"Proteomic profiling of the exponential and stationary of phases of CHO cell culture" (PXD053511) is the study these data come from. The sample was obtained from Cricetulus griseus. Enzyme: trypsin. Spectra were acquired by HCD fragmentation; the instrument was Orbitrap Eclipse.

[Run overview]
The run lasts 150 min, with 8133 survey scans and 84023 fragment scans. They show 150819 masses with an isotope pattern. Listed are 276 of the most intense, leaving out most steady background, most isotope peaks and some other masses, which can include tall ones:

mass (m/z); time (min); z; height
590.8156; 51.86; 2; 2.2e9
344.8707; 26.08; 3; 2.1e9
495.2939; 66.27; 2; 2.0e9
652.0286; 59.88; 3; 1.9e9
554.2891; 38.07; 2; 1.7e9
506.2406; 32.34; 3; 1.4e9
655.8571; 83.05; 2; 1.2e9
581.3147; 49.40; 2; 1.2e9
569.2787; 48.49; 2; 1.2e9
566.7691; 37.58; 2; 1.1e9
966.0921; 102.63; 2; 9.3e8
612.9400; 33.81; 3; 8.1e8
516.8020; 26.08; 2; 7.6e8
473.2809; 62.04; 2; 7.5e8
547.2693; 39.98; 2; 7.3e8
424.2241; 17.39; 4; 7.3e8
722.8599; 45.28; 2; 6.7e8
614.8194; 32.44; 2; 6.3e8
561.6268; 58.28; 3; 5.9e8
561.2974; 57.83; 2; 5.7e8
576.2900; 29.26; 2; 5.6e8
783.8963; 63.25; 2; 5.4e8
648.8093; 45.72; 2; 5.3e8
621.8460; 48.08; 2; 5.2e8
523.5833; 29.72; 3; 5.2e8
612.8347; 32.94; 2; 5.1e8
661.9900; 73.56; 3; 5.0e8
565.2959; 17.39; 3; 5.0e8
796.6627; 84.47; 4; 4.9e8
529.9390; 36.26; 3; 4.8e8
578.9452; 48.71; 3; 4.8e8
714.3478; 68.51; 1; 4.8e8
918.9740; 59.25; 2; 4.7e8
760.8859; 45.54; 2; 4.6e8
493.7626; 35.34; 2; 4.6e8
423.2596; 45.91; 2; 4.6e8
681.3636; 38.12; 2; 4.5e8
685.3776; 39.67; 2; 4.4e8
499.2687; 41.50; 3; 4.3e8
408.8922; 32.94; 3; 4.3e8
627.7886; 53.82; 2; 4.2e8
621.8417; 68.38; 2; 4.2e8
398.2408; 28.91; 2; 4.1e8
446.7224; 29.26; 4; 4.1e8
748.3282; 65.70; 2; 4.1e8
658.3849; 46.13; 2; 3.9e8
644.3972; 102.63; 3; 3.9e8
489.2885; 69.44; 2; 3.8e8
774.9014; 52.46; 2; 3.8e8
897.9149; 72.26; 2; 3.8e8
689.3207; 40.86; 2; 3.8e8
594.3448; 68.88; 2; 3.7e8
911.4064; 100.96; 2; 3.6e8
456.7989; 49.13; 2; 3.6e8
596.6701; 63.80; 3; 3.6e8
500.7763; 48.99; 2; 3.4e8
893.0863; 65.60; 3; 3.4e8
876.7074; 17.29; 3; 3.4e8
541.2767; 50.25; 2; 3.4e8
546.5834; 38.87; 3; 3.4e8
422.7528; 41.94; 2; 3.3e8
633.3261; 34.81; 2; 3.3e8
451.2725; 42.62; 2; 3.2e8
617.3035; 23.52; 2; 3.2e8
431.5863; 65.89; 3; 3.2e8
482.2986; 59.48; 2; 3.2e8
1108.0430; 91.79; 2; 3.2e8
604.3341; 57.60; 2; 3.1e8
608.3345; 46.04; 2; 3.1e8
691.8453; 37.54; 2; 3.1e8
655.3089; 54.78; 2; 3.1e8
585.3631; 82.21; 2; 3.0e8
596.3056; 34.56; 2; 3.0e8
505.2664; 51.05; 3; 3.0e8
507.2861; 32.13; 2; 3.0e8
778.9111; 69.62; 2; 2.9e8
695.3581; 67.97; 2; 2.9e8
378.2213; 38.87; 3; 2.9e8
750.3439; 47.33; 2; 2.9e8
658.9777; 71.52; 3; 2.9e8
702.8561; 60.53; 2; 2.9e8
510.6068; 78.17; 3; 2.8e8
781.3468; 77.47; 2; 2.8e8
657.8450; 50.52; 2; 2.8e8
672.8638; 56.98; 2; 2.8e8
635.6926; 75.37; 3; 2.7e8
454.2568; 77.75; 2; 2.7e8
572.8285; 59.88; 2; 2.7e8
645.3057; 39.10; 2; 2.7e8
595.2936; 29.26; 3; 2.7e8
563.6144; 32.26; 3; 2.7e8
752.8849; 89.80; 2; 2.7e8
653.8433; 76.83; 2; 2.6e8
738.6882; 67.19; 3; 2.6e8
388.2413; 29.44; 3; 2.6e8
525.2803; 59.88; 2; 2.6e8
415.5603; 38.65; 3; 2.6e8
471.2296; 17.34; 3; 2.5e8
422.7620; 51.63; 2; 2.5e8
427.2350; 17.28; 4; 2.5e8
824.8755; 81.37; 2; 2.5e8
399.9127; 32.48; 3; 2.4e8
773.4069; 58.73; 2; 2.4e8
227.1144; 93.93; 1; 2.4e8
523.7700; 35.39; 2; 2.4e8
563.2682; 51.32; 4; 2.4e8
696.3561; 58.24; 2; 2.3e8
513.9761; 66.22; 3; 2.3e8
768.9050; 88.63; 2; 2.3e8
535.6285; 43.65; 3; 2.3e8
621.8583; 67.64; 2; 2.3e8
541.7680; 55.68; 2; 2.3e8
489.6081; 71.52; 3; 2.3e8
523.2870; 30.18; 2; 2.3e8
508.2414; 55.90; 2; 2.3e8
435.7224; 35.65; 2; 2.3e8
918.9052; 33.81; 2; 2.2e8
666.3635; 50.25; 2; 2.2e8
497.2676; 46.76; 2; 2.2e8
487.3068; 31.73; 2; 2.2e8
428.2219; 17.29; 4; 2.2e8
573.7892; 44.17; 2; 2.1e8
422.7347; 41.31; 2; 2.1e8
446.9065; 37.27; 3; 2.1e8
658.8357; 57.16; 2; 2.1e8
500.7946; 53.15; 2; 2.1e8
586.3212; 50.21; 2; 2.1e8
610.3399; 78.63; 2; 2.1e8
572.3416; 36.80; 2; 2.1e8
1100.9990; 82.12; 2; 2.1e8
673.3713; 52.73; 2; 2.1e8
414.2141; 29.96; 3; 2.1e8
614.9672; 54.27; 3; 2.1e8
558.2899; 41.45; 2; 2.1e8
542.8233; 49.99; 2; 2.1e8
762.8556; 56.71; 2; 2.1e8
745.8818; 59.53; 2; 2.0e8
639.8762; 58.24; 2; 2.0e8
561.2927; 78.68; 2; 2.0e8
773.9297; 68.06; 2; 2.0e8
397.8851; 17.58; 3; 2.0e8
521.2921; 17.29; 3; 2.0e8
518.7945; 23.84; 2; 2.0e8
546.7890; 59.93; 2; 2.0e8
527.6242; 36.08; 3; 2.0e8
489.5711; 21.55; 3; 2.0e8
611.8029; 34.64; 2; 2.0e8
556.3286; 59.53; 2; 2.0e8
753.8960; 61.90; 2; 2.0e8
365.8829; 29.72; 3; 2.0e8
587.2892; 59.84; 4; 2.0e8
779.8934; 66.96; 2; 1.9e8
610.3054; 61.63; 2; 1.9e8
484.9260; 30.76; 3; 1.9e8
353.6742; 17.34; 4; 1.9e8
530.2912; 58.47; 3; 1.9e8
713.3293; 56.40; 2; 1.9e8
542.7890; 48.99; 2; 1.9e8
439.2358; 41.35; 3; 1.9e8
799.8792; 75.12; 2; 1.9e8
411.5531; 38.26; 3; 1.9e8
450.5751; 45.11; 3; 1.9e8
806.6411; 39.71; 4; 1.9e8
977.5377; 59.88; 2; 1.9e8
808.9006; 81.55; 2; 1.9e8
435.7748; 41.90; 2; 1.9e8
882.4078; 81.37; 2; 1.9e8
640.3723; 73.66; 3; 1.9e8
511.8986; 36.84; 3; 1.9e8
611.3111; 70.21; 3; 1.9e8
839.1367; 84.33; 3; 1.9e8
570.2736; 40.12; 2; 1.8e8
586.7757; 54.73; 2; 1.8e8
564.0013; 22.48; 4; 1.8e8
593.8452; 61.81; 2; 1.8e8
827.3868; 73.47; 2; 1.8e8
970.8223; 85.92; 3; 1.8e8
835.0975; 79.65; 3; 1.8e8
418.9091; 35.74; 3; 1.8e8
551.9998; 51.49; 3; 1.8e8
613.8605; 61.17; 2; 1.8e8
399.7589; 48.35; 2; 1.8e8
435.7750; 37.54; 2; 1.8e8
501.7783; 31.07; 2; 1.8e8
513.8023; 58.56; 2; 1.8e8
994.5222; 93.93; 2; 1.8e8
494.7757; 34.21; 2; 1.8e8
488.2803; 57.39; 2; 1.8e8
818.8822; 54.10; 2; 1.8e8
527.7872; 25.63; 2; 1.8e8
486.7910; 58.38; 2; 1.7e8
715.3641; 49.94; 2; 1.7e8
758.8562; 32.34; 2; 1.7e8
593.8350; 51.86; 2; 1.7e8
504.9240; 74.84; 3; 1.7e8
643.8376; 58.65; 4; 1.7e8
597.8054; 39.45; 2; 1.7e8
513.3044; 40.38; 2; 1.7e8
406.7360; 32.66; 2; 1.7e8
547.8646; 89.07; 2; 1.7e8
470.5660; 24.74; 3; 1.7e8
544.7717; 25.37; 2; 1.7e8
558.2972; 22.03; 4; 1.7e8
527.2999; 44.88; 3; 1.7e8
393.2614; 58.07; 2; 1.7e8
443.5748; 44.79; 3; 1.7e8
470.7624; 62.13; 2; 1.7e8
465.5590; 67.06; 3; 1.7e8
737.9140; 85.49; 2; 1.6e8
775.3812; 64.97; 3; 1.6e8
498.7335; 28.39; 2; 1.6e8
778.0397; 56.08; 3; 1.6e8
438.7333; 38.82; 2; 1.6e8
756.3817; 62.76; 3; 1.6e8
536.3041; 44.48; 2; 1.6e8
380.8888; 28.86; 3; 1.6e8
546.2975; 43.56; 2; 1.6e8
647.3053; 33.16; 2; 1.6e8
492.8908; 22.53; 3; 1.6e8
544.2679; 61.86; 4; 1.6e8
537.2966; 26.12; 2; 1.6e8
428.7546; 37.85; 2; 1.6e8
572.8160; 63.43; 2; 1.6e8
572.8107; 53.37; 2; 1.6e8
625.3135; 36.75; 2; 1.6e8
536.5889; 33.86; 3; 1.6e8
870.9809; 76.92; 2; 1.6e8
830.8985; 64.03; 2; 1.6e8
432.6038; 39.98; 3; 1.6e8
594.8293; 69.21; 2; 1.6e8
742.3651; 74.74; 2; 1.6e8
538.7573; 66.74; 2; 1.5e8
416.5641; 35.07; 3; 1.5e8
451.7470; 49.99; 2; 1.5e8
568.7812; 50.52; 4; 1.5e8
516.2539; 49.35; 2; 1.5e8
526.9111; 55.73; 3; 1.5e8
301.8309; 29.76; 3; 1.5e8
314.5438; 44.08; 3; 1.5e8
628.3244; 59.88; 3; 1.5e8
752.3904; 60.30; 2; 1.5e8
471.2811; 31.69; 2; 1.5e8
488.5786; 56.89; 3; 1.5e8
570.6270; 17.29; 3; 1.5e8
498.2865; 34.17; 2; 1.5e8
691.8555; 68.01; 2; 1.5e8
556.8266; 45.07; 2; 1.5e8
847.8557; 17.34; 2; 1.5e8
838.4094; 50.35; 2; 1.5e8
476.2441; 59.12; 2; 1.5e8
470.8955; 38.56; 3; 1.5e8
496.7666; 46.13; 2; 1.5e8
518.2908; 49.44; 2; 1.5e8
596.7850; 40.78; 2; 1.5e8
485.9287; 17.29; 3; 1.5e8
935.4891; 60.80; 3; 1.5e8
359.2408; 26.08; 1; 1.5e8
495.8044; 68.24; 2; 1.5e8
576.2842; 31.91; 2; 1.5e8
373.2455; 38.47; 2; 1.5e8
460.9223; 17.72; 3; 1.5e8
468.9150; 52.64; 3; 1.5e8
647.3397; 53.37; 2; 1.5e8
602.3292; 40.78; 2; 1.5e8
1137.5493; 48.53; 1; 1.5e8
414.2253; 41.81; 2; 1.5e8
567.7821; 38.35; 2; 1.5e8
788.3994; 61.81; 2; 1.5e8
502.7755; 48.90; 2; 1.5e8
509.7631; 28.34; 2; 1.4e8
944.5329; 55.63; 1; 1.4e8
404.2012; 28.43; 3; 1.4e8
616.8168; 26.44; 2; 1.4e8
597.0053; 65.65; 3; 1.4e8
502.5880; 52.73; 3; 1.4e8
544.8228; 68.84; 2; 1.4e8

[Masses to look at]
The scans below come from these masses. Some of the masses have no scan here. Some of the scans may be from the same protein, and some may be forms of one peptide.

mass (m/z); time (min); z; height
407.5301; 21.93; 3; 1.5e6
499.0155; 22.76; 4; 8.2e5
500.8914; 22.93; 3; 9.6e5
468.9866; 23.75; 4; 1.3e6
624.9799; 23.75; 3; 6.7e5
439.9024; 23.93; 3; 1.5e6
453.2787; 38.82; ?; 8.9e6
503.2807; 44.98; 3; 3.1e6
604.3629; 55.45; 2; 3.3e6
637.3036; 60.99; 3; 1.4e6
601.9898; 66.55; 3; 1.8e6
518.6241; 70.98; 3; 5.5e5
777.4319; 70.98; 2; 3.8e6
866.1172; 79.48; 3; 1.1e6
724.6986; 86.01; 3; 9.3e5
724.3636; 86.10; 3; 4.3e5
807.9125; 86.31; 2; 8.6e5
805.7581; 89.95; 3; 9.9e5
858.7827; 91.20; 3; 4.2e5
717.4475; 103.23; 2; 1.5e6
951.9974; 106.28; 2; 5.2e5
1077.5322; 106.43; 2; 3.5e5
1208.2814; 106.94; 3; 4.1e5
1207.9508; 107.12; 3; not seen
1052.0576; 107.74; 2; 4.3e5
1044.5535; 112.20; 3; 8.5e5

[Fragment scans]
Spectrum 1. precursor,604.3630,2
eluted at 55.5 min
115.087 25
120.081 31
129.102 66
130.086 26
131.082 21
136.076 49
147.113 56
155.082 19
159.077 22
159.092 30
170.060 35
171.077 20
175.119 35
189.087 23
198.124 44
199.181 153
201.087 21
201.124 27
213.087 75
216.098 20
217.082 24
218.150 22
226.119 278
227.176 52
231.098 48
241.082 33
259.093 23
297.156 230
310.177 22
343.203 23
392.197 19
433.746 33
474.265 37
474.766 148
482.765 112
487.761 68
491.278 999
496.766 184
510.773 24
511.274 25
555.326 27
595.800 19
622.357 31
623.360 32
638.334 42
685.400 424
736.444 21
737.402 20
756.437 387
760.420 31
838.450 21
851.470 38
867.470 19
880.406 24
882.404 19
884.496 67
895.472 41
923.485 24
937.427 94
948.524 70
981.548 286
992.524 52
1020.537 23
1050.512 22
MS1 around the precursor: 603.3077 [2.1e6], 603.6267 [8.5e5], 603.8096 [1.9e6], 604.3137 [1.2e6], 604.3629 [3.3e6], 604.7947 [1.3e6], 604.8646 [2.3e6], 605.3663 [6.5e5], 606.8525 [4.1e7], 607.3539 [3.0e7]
Top candidate: LIPQAPISVNR (prob. 99%)
Peaks accounted for:
* 175.12 = y1
* 198.12 = int(PQ-CO)
* 199.18 = a2
* 201.12 = int(IS)
* 226.12 = int(PQ)
* 227.18 = b2
* 297.16 = int(PQA)
* 343.20 = y6++
* 433.75 = y8-H2O++
* 482.77 = y9-NH3++
* 491.28 = y9++
* 685.40 = y6
* 756.44 = y7
* 867.47 = y8-NH3
* 884.50 = y8
* 981.55 = y9
Likely interfering peptide: TDPGTVFVMNK, charge 2, m/z 604.80; its peaks: y1 147.11, b2 217.08, y3 392.20, y5 638.33, y6 737.40, y7 838.45, y8 895.47, y9 992.52

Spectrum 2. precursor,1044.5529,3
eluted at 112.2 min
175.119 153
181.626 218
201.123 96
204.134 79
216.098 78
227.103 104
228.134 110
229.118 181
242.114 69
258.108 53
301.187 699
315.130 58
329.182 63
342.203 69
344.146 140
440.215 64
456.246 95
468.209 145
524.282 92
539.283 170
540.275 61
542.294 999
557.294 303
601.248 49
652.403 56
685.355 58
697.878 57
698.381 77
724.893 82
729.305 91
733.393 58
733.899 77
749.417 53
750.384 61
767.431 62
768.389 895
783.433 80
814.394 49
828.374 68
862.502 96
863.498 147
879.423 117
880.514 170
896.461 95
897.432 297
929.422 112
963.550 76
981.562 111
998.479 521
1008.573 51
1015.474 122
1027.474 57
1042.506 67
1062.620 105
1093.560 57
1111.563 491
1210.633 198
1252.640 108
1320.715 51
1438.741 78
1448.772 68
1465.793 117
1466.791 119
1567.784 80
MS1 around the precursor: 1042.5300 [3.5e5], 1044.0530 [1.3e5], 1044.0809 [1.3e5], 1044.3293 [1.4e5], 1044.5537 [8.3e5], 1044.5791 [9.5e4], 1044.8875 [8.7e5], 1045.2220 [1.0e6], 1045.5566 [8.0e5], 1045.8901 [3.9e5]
Top candidate: EVLNTPLLTVQEGAVEDLVLTEPEPGSPGK (prob. 99%)
Peaks accounted for:
* 201.12 = a2
* 204.13 = y2
* 216.10 = int(NT)
* 227.10 = int(EP)
* 228.13 = int(LN)
* 229.12 = b2
* 242.11 = int(PGS)
* 258.11 = int(QE)
* 301.19 = y3
* 315.13 = int(QEG)
* 329.18 = int(LNT)
* 342.20 = b3
* 344.15 = int(VED)
* 440.22 = y9-H2O++
* 456.25 = b4
* 468.21 = int(PEPGS)
* 524.28 = y6-H2O
* 539.28 = b5-H2O
* 542.29 = y6
* 557.29 = b5
* 652.40 = int(PLLTVQ)
* 749.42 = b7-H2O
* 750.38 = y8-H2O
* 767.43 = b7
* 768.39 = y8
* 862.50 = b8-H2O
* 879.42 = y9-H2O
* 880.51 = b8
* 897.43 = y9
* 963.55 = b9-H2O
* 981.56 = b9
* 998.48 = y10
* 1062.62 = b10-H2O
* 1093.56 = y11-H2O
* 1111.56 = y11
* 1210.63 = y12
* 1320.72 = b12-NH3
* 1438.74 = y14
* 1448.77 = b14-NH3
* 1465.79 = b14
* 1466.79 = b14 iso1
* 1567.78 = y15

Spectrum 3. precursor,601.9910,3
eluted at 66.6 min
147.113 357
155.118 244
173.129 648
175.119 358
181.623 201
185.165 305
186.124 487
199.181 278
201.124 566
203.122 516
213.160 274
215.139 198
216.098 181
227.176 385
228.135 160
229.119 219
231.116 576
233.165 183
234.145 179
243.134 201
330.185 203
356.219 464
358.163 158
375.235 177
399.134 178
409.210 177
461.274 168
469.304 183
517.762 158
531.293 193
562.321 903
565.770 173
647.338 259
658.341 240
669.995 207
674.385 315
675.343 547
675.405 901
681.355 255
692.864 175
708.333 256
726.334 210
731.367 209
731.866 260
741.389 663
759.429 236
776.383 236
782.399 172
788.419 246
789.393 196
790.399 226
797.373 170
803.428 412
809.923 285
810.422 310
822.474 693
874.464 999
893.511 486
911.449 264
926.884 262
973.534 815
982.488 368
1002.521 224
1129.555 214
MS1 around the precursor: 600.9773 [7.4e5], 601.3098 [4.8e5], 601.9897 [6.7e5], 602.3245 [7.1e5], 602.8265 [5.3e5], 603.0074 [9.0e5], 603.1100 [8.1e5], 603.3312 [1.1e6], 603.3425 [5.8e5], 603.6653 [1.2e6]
Top candidate: GKPPDVSTEAFLTNLSK (prob. 99%)
Peaks accounted for:
* 147.11 = y1
* 186.12 = b2
* 234.15 = y2
* 409.21 = int(PPDV)
* 461.27 = y4
* 562.32 = y5
* 675.41 = y6
* 681.36 = b7
* 782.40 = b8
* 809.92 = y15++
* 810.42 = y15++ iso1
* 822.47 = y7
* 893.51 = y8
* 911.45 = b9
* 982.49 = b10
* 1129.56 = b11

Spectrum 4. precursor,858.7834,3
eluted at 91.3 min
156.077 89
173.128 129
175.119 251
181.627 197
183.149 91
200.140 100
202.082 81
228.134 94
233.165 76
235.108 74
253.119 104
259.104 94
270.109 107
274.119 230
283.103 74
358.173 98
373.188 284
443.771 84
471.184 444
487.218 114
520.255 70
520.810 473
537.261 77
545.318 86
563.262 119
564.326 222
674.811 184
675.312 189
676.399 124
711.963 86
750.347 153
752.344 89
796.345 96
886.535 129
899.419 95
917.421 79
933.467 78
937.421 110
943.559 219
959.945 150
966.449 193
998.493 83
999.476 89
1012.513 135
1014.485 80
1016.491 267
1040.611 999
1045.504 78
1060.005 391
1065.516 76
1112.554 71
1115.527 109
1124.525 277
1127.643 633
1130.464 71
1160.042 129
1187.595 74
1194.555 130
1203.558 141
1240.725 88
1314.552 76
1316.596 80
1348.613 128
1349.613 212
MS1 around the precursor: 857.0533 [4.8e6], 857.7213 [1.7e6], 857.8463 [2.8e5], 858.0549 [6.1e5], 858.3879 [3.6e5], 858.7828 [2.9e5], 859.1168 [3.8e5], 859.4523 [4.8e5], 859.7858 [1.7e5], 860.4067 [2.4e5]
Top candidate: NSGVEETSLVGSSSISPGPLTSLSLR (prob. 99%)
Peaks accounted for:
* 175.12 = y1
* 202.08 = b2
* 259.10 = b3
* 358.17 = b4
* 443.77 = y8++
* 487.22 = b5
* 520.81 = y10++
* 564.33 = y11++
* 676.40 = y6
* 886.54 = y8
* 899.42 = b9-H2O
* 917.42 = b9
* 943.56 = y9
* 1016.49 = b10
* 1040.61 = y10
* 1127.64 = y11
* 1240.73 = y12
* 1316.60 = b14-H2O

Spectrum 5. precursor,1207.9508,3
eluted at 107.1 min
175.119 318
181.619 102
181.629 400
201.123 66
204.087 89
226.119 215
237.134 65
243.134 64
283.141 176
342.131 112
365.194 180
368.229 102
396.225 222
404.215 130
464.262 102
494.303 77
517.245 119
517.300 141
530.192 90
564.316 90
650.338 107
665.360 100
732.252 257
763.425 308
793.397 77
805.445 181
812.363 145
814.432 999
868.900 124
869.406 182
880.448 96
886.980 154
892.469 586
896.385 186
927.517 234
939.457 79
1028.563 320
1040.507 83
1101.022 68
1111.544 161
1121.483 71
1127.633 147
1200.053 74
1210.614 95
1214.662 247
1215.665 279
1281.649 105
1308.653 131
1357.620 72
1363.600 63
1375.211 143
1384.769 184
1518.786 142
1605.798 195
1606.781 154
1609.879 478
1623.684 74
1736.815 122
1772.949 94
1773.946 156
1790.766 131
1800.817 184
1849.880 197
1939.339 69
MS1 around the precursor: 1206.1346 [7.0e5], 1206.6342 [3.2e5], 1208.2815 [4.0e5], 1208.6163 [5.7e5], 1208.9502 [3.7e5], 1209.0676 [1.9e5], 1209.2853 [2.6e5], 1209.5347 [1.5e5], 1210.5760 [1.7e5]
Top candidate: VHQVWLEPEGMDSDLIYPQGLSVTLPAELQEK (prob. 99%)
Peaks accounted for:
* 201.12 = int(LS)
* 226.12 = int(PQ)
* 237.13 = b2
* 243.13 = int(LE)
* 283.14 = int(PQG)
* 365.19 = b3
* 396.23 = int(PQGL)
* 404.22 = y3
* 464.26 = b4
* 517.30 = y4
* 530.19 = int(PEGMD)
* 564.32 = y10++
* 650.34 = b5
* 763.43 = b6
* 805.45 = y15++
* 812.36 = b14++
* 814.43 = y7
* 868.90 = b15++
* 869.41 = b15++ iso1
* 886.98 = y16++
* 892.47 = b7
* 927.52 = y8
* 1028.56 = y9
* 1127.63 = y10
* 1214.66 = y11
* 1215.67 = y11 iso1
* 1308.65 = y24-NH3++
* 1384.77 = y13
* 1609.88 = y15
* 1772.95 = y16
* 1773.95 = y16 iso1
* 1849.88 = b16

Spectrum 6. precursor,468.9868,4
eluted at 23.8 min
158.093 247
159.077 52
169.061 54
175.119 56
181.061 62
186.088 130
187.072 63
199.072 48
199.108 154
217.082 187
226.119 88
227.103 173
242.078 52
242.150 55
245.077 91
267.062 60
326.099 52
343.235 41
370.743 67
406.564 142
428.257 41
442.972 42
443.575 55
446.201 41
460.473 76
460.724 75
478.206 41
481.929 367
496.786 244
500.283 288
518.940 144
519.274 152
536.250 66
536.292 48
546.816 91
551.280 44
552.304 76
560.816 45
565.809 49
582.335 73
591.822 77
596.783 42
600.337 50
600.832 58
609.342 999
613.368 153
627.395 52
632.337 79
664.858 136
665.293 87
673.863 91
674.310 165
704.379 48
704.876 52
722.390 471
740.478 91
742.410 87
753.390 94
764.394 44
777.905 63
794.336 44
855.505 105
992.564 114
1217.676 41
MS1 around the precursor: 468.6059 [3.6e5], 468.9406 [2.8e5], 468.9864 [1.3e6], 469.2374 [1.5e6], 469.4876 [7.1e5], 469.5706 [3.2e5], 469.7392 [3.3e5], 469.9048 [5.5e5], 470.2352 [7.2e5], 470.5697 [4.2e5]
Top candidate: NADEPEPQHDLQRPVK (prob. 99%)
Peaks accounted for:
* 158.09 = a2
* 159.08 = int(AD-CO)
* 169.06 = b2-NH3
* 186.09 = b2
* 187.07 = int(AD)
* 199.11 = int(EP-CO)
* 217.08 = int(DE-CO)
* 226.12 = int(PQ)
* 227.10 = int(EP)
* 242.15 = int(LQ)
* 245.08 = int(DE)
* 343.24 = y3
* 370.74 = y6++
* 406.56 = y10+++
* 428.26 = y7++
* 478.21 = int(PQHD)
* 481.93 = y12+++
* 496.79 = y8++
* 552.30 = y9-NH3++
* 560.82 = y9++
* 600.34 = y10-H2O++
* 600.83 = y10-NH3++
* 609.34 = y10++
* 627.40 = y5
* 664.86 = y11-H2O++
* 673.86 = y11++
* 722.39 = y12++
* 740.48 = y6
* 777.91 = y13-H2O++
* 855.51 = y7
* 992.56 = y8
* 1217.68 = y10

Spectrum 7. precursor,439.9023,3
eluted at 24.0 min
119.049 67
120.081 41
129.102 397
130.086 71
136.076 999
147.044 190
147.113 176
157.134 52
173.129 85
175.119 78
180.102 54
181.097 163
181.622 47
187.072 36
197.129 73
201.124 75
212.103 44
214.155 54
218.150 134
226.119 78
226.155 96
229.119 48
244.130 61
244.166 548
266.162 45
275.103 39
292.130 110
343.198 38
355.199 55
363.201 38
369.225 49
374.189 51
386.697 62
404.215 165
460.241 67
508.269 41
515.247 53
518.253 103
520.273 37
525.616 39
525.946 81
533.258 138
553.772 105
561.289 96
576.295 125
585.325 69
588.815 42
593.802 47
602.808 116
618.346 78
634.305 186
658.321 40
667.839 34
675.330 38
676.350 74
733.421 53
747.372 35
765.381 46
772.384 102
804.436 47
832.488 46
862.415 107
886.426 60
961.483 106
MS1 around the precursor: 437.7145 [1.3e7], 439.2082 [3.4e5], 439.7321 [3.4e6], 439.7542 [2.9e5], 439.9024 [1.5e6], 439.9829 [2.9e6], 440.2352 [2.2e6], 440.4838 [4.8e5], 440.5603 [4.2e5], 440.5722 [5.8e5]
Top candidate: IDKVEVTEGEAK (prob. 99%)
Peaks accounted for:
* 129.10 = y1-H2O
* 130.09 = y1-NH3
* 147.11 = y1
* 201.12 = a2
* 218.15 = y2
* 229.12 = b2
* 343.20 = int(DKV)
* 404.22 = y4
* 515.25 = y5-H2O
* 533.26 = y5
* 585.33 = b5
* 593.80 = y11-H2O++
* 602.81 = y11++
* 634.31 = y6
* 862.42 = y8
* 961.48 = y9
Likely interfering peptide: YQLSIHKNPNTSEPK, charge 4, m/z 439.73; its peaks: y2 244.17, b2 292.13, y4 460.24, y5 561.29, y6 675.33, y7 772.38, y8 886.43

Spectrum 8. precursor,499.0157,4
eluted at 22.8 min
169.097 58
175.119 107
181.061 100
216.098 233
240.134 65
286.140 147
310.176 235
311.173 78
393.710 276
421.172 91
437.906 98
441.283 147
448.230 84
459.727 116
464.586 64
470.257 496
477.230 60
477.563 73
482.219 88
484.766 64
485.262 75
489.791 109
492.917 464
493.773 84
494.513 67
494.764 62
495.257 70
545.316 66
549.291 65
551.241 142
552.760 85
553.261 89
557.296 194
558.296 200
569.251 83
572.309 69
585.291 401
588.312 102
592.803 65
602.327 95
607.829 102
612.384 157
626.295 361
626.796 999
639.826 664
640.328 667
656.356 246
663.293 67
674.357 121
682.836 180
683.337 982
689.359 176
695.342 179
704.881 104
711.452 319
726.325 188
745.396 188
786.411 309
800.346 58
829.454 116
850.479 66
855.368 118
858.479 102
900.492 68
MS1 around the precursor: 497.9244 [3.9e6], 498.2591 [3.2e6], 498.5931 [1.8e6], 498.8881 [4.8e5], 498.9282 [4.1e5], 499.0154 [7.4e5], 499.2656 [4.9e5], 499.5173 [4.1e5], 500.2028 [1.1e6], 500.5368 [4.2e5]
Top candidate: GGPHVHPPAAASKPSADQIR (prob. 90%)
Peaks accounted for:
* 175.12 = y1
* 240.13 = int(PAA)
* 311.17 = int(PAAA)
* 393.71 = y7++
* 437.91 = y13+++
* 448.23 = b5
* 470.26 = y14+++
* 494.51 = precursor-H2O++++
* 494.76 = precursor-NH3++++
* 495.26 = int(PPAAAS)
* 557.30 = a6
* 572.31 = y11++
* 585.29 = b6
* 602.33 = y5
* 607.83 = y12++
* 656.36 = y13++
* 689.36 = y6
* 704.88 = y14++
* 786.41 = y7
Likely interfering peptide: SQYEQLAEQNRK, charge 3, m/z 498.58; its peaks: b2 216.10, y4 545.32, y5 674.36, y6 745.40, y7 858.48

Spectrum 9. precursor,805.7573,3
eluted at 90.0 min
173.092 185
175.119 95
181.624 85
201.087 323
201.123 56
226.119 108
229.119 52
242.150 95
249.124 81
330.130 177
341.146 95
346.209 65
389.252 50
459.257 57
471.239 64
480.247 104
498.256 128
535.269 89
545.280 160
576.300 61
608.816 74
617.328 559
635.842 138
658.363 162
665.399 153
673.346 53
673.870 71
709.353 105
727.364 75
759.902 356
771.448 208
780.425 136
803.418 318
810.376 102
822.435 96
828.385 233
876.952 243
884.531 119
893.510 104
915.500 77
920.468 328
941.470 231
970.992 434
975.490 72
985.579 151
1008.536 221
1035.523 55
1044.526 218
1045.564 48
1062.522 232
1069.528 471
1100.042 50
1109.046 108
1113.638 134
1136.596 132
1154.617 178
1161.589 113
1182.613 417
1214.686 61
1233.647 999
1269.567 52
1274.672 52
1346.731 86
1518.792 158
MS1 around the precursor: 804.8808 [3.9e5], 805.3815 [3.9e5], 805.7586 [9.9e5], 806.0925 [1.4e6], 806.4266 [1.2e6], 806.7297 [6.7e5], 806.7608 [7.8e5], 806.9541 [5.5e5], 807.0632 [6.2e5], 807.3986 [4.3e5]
Top candidate: EVQRDEALQLPQDLDYLTIR (prob. 99%)
Peaks accounted for:
* 175.12 = y1
* 201.12 = a2
* 226.12 = int(PQ)
* 229.12 = b2
* 242.15 = int(LQ)
* 341.15 = int(PQD)
* 389.25 = y3
* 471.24 = b8++
* 535.27 = b9++
* 608.82 = y10-NH3++
* 617.33 = y10++
* 665.40 = y5
* 673.87 = y11++
* 780.43 = y6
* 810.38 = b7-H2O
* 828.39 = b7
* 893.51 = y7
* 941.47 = b8
* 1008.54 = y8
* 1069.53 = b9
* 1136.60 = y9
* 1154.62 = a10
* 1182.61 = b10
* 1233.65 = y10
* 1346.73 = y11
Likely interfering peptide: AEEFTSFSPFLVSHYVTEAQK, charge 3, m/z 806.40; its peaks: b2 201.09, b3 330.13, y3 346.21, y5 576.30, y8 975.49, y9 1062.52, y10 1161.59, y11 1274.67, y13 1518.79

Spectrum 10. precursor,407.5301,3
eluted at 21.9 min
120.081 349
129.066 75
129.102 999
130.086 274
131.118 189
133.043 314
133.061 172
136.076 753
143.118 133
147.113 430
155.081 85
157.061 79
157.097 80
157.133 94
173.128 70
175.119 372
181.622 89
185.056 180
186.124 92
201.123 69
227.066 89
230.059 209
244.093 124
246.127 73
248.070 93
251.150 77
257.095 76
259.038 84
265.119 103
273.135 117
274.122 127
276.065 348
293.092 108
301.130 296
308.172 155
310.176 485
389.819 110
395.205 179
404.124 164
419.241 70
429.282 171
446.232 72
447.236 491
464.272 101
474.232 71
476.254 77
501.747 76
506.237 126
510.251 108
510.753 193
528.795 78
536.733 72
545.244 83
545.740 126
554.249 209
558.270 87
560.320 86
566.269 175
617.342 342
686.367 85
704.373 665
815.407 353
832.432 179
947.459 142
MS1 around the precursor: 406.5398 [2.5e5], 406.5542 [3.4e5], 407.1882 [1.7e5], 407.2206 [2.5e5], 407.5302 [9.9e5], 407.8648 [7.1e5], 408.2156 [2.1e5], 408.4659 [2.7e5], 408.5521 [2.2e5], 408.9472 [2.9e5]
Top candidate: IC[Carbamidomethyl]DQSGIHYK (prob. 99%)
Peaks accounted for:
* 129.10 = y1-H2O
* 130.09 = y1-NH3
* 133.04 = C(cam) immonium
* 136.08 = Y immonium
* 147.11 = y1
* 244.09 = int(DQ)
* 246.13 = a2
* 248.07 = int(C[Carbamidomethyl]D-CO)
* 251.15 = int(IH)
* 273.14 = int(HY-CO)
* 274.12 = b2
* 276.07 = int(C[Carbamidomethyl]D)
* 301.13 = int(HY)
* 308.17 = int(GIH)
* 310.18 = y2
* 395.21 = int(SGIH)
* 404.12 = int(C[Carbamidomethyl]DQ)
* 447.24 = y3
* 474.23 = y8++
* 545.24 = y9-H2O++
* 545.74 = y9-NH3++
* 554.25 = y9++
* 560.32 = y4
* 617.34 = y5
* 686.37 = y6-H2O
* 704.37 = y6
* 815.41 = y7-NH3
* 832.43 = y7
* 947.46 = y8

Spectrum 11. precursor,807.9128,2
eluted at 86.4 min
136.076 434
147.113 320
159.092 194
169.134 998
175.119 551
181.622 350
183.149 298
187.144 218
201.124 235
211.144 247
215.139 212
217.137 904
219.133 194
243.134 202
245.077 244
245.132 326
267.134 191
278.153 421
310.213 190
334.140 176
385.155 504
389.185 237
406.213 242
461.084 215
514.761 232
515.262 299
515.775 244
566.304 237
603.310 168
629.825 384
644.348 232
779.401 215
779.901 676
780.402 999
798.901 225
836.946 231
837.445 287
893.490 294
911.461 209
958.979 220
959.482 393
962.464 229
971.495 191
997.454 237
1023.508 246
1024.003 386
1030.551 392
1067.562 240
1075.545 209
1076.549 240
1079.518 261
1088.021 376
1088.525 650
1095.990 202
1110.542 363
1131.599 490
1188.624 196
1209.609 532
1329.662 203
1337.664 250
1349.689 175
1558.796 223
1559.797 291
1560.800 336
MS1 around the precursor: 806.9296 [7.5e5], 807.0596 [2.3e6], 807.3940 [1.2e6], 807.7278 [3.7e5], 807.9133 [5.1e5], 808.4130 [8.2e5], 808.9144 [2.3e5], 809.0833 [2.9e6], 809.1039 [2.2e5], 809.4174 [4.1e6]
Top candidate: IDLYLESQDFLMK (prob. 25%)
Peaks accounted for:
* 136.08 = Y immonium
* 147.11 = y1
* 201.12 = a2
* 278.15 = y2
* 798.90 = precursor-H2O++
* 962.46 = b8
* 997.45 = y8
* 1110.54 = y9
* 1337.66 = b11

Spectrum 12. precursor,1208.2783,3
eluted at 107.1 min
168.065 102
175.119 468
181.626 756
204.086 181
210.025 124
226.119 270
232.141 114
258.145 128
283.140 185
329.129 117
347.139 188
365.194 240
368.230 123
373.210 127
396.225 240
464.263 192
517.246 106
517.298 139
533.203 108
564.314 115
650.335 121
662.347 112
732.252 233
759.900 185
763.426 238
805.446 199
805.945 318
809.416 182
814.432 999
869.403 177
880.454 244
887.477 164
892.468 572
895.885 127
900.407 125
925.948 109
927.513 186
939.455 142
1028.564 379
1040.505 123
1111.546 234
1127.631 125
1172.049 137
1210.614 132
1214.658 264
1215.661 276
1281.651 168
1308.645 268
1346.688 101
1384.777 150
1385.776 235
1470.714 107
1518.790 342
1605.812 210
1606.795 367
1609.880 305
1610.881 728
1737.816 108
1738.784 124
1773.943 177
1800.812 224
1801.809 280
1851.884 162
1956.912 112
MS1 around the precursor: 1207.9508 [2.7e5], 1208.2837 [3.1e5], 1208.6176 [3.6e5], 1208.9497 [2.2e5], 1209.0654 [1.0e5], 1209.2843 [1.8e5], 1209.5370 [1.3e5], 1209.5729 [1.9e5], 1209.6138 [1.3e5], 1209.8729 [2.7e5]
Top candidate: VHQVWLEPEGMDSDLIYPQGLSVTLPAELQEK selected as M+1 (prob. 60%); alternatively VHQVWLEPEGMDSDLIYPQ[Deamidated]GLSVTLPAELQEK (prob. 20%)
Fragments explained for the leading candidate:
* 258.15 = y2-H2O
* 283.14 = int(PQG)
* 365.19 = b3
* 373.21 = b6-H2O++
* 396.23 = int(PQGL)
* 464.26 = b4
* 517.30 = y4
* 564.31 = y10++
* 650.34 = b5
* 763.43 = b6
* 805.45 = y15++
* 805.95 = y15++ iso1
* 814.43 = y7
* 892.47 = b7
* 927.51 = y8
* 1028.56 = y9
* 1127.63 = y10
* 1214.66 = y11
* 1215.66 = y11 iso1
* 1308.65 = y24-NH3++
* 1384.78 = y13
* 1385.78 = y13 iso1
* 1609.88 = y15
* 1610.88 = y15 iso1

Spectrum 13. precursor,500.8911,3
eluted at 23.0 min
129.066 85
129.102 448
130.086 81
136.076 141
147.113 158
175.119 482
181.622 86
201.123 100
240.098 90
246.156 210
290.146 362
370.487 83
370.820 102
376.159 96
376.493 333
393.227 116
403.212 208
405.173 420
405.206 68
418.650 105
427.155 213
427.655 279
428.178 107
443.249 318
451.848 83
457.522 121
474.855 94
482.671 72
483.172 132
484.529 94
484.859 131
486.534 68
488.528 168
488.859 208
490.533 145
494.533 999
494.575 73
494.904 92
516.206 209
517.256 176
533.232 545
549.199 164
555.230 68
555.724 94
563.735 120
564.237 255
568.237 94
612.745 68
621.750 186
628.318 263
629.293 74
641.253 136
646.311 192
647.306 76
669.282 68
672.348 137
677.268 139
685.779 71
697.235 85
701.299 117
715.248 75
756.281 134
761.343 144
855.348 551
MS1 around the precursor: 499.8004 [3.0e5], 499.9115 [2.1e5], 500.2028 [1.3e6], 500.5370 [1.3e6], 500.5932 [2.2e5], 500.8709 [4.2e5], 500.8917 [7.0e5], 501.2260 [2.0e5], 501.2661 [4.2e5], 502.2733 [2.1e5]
Top candidate: VDSHETADLQDDR (prob. 99%)
Peaks accounted for:
* 175.12 = y1
* 290.15 = y2
* 405.17 = y3
* 428.18 = b8++
* 516.21 = y4-NH3
* 533.23 = y4
* 568.24 = b5
* 629.29 = y5-NH3
* 646.31 = y5
* 669.28 = b6
* 701.30 = y12++
* 761.34 = y6
* 855.35 = b8

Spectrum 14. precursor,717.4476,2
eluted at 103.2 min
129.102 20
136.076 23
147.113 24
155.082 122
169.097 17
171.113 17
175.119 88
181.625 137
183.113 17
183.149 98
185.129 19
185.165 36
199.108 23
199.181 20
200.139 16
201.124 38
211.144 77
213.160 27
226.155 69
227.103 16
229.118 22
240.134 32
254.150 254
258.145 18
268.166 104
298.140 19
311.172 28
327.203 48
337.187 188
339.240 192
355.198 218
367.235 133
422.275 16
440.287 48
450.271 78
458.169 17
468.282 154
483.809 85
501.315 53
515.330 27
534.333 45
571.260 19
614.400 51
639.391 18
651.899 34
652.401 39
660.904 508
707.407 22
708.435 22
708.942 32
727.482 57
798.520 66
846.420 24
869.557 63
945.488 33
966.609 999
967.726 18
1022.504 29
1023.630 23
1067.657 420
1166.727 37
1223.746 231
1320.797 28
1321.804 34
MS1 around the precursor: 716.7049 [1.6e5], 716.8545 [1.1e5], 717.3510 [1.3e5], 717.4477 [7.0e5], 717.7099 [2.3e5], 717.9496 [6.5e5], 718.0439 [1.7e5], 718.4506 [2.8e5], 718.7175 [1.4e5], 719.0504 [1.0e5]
Top candidate: IPGVTPAAIVNLLR (prob. 99%)
Peaks accounted for:
* 155.08 = int(PG)
* 169.10 = int(PA)
* 171.11 = int(TP-CO)
* 175.12 = y1
* 183.11 = int(VT-H2O)
* 183.15 = a2
* 185.13 = int(AI)
* 185.17 = int(IV-CO)
* 199.11 = int(TP)
* 201.12 = int(VT)
* 211.14 = b2
* 213.16 = int(IV)
* 240.13 = int(PAA)
* 254.15 = int(PGV)
* 258.15 = int(GVT)
* 268.17 = b3
* 327.20 = int(IVN)
* 339.24 = a4
* 355.20 = int(PGVT)
* 367.24 = b4
* 440.29 = a5
* 450.27 = b5-H2O
* 468.28 = b5
* 483.81 = y9++
* 515.33 = y4
* 534.33 = y10++
* 614.40 = y5
* 651.90 = y13-H2O++
* 652.40 = y13-H2O++ iso1
* 660.90 = y13++
* 707.41 = b8
* 708.44 = precursor-H2O++
* 708.94 = precursor-H2O++ iso1
* 727.48 = y6
* 798.52 = y7
* 869.56 = y8
* 966.61 = y9
* 1067.66 = y10
* 1166.73 = y11
* 1223.75 = y12
* 1320.80 = y13
* 1321.80 = y13 iso1

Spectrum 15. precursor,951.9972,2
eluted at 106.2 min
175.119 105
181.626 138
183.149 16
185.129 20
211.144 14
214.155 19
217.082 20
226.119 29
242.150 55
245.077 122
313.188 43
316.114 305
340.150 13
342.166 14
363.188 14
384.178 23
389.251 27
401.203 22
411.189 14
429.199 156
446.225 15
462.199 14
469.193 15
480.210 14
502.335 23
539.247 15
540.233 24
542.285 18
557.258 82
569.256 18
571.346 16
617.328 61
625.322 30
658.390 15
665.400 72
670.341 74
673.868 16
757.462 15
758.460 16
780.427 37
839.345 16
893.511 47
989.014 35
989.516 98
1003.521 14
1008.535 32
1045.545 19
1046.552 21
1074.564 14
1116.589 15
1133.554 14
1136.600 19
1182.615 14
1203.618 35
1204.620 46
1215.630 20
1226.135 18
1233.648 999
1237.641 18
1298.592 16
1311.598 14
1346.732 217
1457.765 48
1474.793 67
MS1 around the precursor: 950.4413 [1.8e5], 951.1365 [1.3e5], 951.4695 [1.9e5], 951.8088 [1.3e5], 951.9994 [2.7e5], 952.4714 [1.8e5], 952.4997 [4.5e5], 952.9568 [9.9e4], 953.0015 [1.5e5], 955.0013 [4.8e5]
Relative to scan 9, the neutral mass is about 512.27 Da lighter. The peaks in common include that scan's y6, y7, y8, y9, y10, y10++, y11 and y11++. Moved by the same mass: scan 9's b7 to 316.11 (b3 here), b8 to 429.20 (b4 here), b9 to 557.26 (b5 here), b10 to 670.34 (b6 here).
Top candidate: DEALQLPQDLDYLTIR (prob. 99%)
Peaks accounted for:
* 175.12 = y1
* 183.15 = int(LP-CO)
* 185.13 = int(AL)
* 211.14 = int(LP)
* 214.16 = int(LQ-CO)
* 217.08 = a2
* 226.12 = int(PQ)
* 242.15 = int(LQ)
* 245.08 = b2
* 313.19 = int(ALQ)
* 316.11 = b3
* 389.25 = y3
* 401.20 = a4
* 411.19 = b4-H2O
* 429.20 = b4
* 502.34 = y4
* 539.25 = b5-H2O
* 540.23 = b5-NH3
* 557.26 = b5
* 569.26 = int(PQDLD)
* 617.33 = y10++
* 665.40 = y5
* 670.34 = b6
* 673.87 = y11++
* 780.43 = y6
* 893.51 = y7
* 1008.54 = y8
* 1136.60 = y9
* 1215.63 = y10-H2O
* 1233.65 = y10
* 1346.73 = y11
* 1457.77 = y12-NH3
* 1474.79 = y12

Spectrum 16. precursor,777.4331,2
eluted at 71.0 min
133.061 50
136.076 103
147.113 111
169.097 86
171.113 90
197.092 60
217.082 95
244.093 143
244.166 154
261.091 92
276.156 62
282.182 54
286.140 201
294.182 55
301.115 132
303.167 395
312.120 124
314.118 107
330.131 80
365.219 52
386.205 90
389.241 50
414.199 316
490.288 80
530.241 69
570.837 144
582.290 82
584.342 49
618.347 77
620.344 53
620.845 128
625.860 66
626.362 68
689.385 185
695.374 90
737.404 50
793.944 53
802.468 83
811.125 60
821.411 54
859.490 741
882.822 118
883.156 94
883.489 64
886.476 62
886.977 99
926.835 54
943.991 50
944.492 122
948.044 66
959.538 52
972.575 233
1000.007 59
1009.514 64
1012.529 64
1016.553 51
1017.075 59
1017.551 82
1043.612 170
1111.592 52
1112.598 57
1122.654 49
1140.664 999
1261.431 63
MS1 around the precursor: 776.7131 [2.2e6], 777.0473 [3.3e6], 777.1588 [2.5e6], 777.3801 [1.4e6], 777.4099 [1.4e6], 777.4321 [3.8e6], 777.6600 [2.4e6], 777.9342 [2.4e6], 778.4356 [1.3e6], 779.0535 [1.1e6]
Top candidate: LGDQPAIGLAQTLEK (prob. 99%)
Peaks accounted for:
* 147.11 = y1
* 169.10 = int(PA)
* 171.11 = b2
* 244.09 = int(DQ)
* 276.16 = y2
* 282.18 = int(PAI)
* 286.14 = b3
* 301.12 = int(GDQ)
* 386.21 = a4
* 389.24 = y3
* 414.20 = b4
* 490.29 = y4
* 570.84 = y11++
* 582.29 = b6
* 618.35 = y5
* 625.86 = y12-H2O++
* 626.36 = y12-H2O++ iso1
* 689.39 = y6
* 695.37 = b7
* 802.47 = y7
* 859.49 = y8
* 972.58 = y9
* 1043.61 = y10
* 1122.65 = y11-H2O
* 1140.66 = y11

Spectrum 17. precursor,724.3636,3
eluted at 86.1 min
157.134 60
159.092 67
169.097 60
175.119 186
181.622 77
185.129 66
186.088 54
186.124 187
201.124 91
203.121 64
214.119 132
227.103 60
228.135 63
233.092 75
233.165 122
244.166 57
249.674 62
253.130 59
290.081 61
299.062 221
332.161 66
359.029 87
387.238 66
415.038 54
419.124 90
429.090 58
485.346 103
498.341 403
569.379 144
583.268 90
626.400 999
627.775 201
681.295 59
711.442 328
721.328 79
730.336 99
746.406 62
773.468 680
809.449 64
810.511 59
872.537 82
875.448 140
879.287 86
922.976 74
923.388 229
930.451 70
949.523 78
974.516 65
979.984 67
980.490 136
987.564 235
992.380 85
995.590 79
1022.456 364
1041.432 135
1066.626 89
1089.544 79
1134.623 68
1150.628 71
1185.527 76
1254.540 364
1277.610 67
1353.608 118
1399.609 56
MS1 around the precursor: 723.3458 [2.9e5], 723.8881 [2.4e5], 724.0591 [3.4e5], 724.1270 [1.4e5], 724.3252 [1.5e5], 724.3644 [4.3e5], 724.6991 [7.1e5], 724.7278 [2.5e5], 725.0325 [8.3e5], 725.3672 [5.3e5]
Top candidate: C[Carbamidomethyl]EEVDMDLLANAVPEPLKK (prob. 90%)
Peaks accounted for:
* 290.08 = b2
* 419.12 = b3
* 485.35 = y4
* 711.44 = y6
* 810.51 = y7
* 879.29 = b7
* 992.38 = b8
* 995.59 = y9
* 1066.63 = y10

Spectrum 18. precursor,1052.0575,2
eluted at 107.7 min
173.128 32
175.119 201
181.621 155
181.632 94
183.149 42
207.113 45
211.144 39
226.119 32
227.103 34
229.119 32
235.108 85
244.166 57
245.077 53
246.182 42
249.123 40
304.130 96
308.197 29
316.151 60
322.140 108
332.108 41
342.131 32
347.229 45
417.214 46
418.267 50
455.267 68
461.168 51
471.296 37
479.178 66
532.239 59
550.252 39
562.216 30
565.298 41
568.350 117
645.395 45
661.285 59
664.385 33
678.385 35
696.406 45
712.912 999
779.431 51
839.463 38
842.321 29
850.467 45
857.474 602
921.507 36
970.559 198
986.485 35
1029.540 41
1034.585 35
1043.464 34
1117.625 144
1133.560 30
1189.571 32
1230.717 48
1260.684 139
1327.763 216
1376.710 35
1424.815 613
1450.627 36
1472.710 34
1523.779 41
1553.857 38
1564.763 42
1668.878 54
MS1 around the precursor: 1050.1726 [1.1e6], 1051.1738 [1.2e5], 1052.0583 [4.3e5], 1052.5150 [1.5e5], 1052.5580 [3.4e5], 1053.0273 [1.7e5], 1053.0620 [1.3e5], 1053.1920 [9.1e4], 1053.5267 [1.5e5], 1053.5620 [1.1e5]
Top candidate: SFSLDEPPLFIPDNIATVK (prob. 99%)
Peaks accounted for:
* 183.15 = int(PL-CO)
* 207.11 = a2
* 211.14 = int(PL)
* 227.10 = int(EP)
* 229.12 = int(LD)
* 235.11 = b2
* 245.08 = int(DE)
* 246.18 = y2
* 304.13 = b3-H2O
* 308.20 = int(PPL)
* 316.15 = int(SLD)
* 322.14 = b3
* 342.13 = int(DEP)
* 347.23 = y3
* 417.21 = b4-H2O
* 418.27 = y4
* 455.27 = int(PPLF)
* 471.30 = int(PLFI)
* 532.24 = b5-H2O
* 550.25 = b5
* 568.35 = int(PPLFI)
* 645.40 = y6
* 661.29 = b6-H2O
* 664.39 = y12++
* 712.91 = y13++
* 839.46 = y8-H2O
* 857.47 = y8
* 970.56 = y9
* 986.49 = b9
* 1117.63 = y10
* 1133.56 = b10
* 1230.72 = y11
* 1327.76 = y12
* 1424.82 = y13
* 1553.86 = y14
* 1668.88 = y15
Likely interfering peptide: FTDDTFDPELAATIGVDFK, charge 2, m/z 1051.50; its peaks: b2 249.12, b4 479.18, y5 565.30, y6 678.39, y7 779.43, b7 842.32, y8 850.47, y9 921.51, y10 1034.59, y12 1260.68

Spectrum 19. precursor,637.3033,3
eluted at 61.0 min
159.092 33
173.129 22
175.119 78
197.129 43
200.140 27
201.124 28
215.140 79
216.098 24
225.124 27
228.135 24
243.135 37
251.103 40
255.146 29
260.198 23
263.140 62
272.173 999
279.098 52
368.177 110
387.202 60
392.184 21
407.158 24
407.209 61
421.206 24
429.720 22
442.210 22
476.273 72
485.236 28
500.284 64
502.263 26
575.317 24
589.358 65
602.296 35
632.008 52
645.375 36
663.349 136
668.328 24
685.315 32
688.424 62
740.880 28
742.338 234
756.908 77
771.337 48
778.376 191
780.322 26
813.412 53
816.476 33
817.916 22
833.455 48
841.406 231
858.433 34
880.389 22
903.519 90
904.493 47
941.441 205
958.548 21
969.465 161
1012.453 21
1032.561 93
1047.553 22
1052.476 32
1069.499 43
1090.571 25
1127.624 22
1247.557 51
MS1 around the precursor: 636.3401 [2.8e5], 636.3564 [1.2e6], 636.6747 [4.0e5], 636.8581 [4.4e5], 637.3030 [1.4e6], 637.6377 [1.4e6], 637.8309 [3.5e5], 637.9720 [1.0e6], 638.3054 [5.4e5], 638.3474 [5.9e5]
Top candidate: MVHPGYGVQYDYLDPR (prob. 99%)
Peaks accounted for:
* 175.12 = y1
* 200.14 = int(VQ-CO)
* 228.14 = int(VQ)
* 251.10 = int(YD-CO)
* 255.15 = y2-NH3
* 272.17 = y2
* 279.10 = int(YD)
* 368.18 = b3
* 387.20 = y3
* 392.18 = int(DYL)
* 407.16 = int(QYD)
* 421.21 = b8++
* 485.24 = b9++
* 500.28 = y4
* 602.30 = int(PGYGVQ)
* 663.35 = y5
* 685.32 = b6
* 742.34 = b7
* 778.38 = y6
* 813.41 = a8
* 841.41 = b8
* 941.44 = y7
* 969.47 = b9
* 1052.48 = y8-NH3
* 1069.50 = y8
* 1247.56 = b11

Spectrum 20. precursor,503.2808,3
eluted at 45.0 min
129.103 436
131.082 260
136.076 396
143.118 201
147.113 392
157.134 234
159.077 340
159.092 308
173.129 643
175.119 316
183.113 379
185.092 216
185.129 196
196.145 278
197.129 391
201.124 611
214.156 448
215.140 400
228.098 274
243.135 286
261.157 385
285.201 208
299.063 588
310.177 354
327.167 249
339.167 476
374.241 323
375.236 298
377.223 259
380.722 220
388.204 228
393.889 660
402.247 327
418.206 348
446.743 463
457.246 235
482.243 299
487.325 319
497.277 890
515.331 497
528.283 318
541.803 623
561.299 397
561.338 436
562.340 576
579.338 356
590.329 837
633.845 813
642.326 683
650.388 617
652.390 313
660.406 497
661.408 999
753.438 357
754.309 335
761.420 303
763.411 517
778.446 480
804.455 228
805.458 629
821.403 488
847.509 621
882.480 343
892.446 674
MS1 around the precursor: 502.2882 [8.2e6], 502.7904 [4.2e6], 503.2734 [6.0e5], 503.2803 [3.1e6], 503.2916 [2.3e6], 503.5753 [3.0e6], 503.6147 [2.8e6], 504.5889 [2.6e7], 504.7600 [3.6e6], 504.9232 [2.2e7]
Top candidate: QISPSLETHLVQR (prob. 99%)
Peaks accounted for:
* 175.12 = y1
* 214.16 = a2
* 377.22 = y6++
* 393.89 = y10+++
* 402.25 = y3
* 497.28 = precursor-H2O+++
* 515.33 = y4
* 541.80 = y9++
* 590.33 = y10++
* 633.85 = y11++
* 652.39 = y5
* 753.44 = y6
* 882.48 = y7
Likely interfering peptide: EVQYLLNK, charge 2, m/z 503.78; its peaks: y1 147.11, y2 261.16, y3 374.24, y4 487.33, y5 650.39, y6 778.45

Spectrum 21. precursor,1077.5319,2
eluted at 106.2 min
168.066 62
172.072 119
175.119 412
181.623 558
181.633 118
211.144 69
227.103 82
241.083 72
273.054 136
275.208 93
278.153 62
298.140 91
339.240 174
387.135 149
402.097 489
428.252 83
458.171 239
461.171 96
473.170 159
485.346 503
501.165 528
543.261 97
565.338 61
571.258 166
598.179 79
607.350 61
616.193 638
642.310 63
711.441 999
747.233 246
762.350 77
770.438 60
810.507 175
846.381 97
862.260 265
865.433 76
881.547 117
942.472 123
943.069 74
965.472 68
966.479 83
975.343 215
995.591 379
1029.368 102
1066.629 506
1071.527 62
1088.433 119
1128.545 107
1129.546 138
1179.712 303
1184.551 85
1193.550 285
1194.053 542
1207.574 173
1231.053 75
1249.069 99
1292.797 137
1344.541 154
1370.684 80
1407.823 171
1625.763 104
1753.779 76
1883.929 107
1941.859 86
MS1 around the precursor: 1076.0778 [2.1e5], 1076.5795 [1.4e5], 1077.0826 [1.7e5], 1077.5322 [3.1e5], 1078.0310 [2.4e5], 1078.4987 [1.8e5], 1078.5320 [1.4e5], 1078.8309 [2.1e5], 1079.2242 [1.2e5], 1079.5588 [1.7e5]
Against scan 17, the neutral mass is about 17.02 Da lighter. The peaks in common include scan 17's y4, y6, y7, y9 and y10. Moved by the same mass: that scan's b2 to 273.05, b3 to 402.10, b7 to 862.26, b8 to 975.34.
Top candidate: C[Pyro-carbamidomethyl]EEVDMDLLANAVPEPLKK (prob. 75%)
Peaks accounted for:
* 211.14 = int(PL)
* 227.10 = int(PE)
* 273.05 = b2
* 275.21 = y2
* 339.24 = int(PLK)
* 402.10 = b3
* 461.17 = int(VDMD)
* 473.17 = a4
* 485.35 = y4
* 501.17 = b4
* 565.34 = int(PEPLK)
* 598.18 = b5-H2O
* 616.19 = b5
* 711.44 = y6
* 747.23 = b6
* 810.51 = y7
* 862.26 = b7
* 881.55 = y8
* 975.34 = b8
* 995.59 = y9
* 1066.63 = y10
* 1088.43 = b9
* 1179.71 = y11
* 1292.80 = y12
* 1344.54 = b12
* 1407.82 = y13

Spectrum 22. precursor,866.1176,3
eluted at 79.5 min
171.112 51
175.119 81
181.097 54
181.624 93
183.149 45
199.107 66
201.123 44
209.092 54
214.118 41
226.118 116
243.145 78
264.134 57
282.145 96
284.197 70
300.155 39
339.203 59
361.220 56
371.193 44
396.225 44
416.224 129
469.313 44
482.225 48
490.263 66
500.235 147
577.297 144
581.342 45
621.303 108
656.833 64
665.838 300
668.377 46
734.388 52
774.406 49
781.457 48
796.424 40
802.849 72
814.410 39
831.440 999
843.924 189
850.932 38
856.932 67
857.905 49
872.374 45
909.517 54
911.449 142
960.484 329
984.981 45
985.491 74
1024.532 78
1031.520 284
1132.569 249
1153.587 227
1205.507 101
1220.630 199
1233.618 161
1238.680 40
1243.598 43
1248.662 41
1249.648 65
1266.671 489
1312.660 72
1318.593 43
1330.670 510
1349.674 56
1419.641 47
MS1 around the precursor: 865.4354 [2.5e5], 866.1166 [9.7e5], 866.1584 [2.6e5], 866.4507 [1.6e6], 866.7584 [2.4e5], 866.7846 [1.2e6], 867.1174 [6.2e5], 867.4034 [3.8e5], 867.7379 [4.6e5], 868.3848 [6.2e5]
Top candidate: NKPLQSLQEDLPTTAEPLMEVSR (prob. 99%)
Peaks accounted for:
* 171.11 = int(PT-CO)
* 175.12 = y1
* 181.10 = int(PT-H2O)
* 199.11 = int(PT)
* 201.12 = int(SL)
* 226.12 = b2-NH3
* 243.15 = b2
* 282.15 = int(PTT-H2O)
* 300.16 = int(PTT)
* 339.20 = int(PLQ)
* 361.22 = y3
* 371.19 = int(LQE)
* 416.22 = y7++
* 490.26 = y4
* 500.24 = int(PTTAE)
* 577.30 = b10++
* 581.34 = b5
* 621.30 = y5
* 656.83 = y12-H2O++
* 665.84 = y12++
* 668.38 = b6
* 734.39 = y6
* 774.41 = b14-H2O++
* 781.46 = b7
* 814.41 = y7-NH3
* 831.44 = y7
* 909.52 = b8
* 960.48 = y8
* 1031.52 = y9
* 1132.57 = y10
* 1153.59 = b10
* 1233.62 = y11
* 1238.68 = a11
* 1248.66 = b11-H2O
* 1249.65 = b11-NH3
* 1266.67 = b11
* 1312.66 = y12-H2O
* 1330.67 = y12

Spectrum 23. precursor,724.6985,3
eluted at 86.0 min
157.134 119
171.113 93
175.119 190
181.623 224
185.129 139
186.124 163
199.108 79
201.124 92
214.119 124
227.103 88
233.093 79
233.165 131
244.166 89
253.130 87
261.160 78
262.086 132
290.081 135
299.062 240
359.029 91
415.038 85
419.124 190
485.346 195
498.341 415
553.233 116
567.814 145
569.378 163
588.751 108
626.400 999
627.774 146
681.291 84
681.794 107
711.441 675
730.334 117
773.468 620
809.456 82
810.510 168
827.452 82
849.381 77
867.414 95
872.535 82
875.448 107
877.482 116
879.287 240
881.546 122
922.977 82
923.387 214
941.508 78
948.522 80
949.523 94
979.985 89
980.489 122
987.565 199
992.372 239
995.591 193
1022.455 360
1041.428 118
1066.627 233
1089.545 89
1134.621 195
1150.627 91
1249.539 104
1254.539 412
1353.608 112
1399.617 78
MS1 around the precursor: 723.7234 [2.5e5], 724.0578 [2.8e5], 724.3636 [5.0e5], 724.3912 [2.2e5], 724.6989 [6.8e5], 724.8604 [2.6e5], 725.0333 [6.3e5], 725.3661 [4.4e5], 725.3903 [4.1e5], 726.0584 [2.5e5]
Top candidate: C[Carbamidomethyl]EEVDMDLLANAVPEPLKK selected as M+1 (prob. 99%)
Peaks accounted for:
* 262.09 = a2
* 290.08 = b2
* 419.12 = b3
* 485.35 = y4
* 711.44 = y6
* 810.51 = y7
* 827.45 = y15++
* 879.29 = b7
* 881.55 = y8
* 941.51 = y17++
* 992.37 = b8
* 995.59 = y9
* 1066.63 = y10

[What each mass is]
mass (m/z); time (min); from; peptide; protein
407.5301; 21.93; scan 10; IC[Carbamidomethyl]DQSGIHYK; Mto1
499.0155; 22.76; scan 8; GGPHVHPPAAASKPSADQIR; PHD finger protein 3 (A0A061IJH9)
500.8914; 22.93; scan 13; VDSHETADLQDDR; PHD finger protein 3 (A0A061IJH9)
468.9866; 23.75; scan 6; NADEPEPQHDLQRPVK; PHD finger protein 3 (A0A061IJH9)
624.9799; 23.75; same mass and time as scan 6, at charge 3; NADEPEPQHDLQRPVK; PHD finger protein 3 (A0A061IJH9)
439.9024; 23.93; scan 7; IDKVEVTEGEAK; PHD finger protein 3 (A0A061IJH9)
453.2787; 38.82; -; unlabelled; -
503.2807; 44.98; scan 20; QISPSLETHLVQR; Mto1
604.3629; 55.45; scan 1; LIPQAPISVNR; Mto1
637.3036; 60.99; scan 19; MVHPGYGVQYDYLDPR; Mto1
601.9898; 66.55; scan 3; GKPPDVSTEAFLTNLSK; PHD finger protein 3 (A0A061IJH9)
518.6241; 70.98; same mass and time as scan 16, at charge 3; LGDQPAIGLAQTLEK; Mto1
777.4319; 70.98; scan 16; LGDQPAIGLAQTLEK; Mto1
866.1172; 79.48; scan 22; NKPLQSLQEDLPTTAEPLMEVSR; PHD finger protein 3 (A0A061IJH9)
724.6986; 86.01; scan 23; C[Carbamidomethyl]EEVDMDLLANAVPEPLKK selected as M+1; Mto1
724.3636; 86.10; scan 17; C[Carbamidomethyl]EEVDMDLLANAVPEPLKK; Mto1
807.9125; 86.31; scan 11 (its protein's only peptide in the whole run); IDLYLESQDFLMK (only a guess); Xirp2, if the peptide is right (rests on one peptide)
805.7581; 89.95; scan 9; EVQRDEALQLPQDLDYLTIR; Mto1
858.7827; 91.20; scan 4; NSGVEETSLVGSSSISPGPLTSLSLR; PHD finger protein 3 (A0A061IJH9)
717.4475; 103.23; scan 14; IPGVTPAAIVNLLR; Mto1
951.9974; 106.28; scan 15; DEALQLPQDLDYLTIR; Mto1
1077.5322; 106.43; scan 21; C[Pyro-carbamidomethyl]EEVDMDLLANAVPEPLKK (uncertain); Mto1, if the peptide is right
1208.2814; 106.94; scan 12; VHQVWLEPEGMDSDLIYPQGLSVTLPAELQEK selected as M+1 (uncertain); Mto1, if the peptide is right
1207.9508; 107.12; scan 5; VHQVWLEPEGMDSDLIYPQGLSVTLPAELQEK; Mto1
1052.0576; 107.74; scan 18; SFSLDEPPLFIPDNIATVK; PHD finger protein 3 (A0A061IJH9)
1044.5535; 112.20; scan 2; EVLNTPLLTVQEGAVEDLVLTEPEPGSPGK; Mto1

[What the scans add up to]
- Scans 1, 2, 5, 9, 10, 14, 15, 16, 17, 19, 20 and 23: 11 peptides of 5-taurinomethyluridine-[tRNA] synthase subunit MTO1, mitochondrial (Mto1, A0A9J7JFE2). These scans cover residues 124-133, 162-191, 234-248, 350-381, 394-422, 552-562, 574-592, 622-641 and 667-680 of its 698 residues. Scans 12 and 21 may belong here too.
- Scans 3, 4, 6, 7, 8, 13, 18 and 22: 8 peptides of PHD finger protein 3 (H671_1g2434, A0A061IJH9). These scans cover residues 502-514, 565-580, 714-732, 944-963, 1445-1467, 1544-1555 and 1571-1613 of its 2058 residues.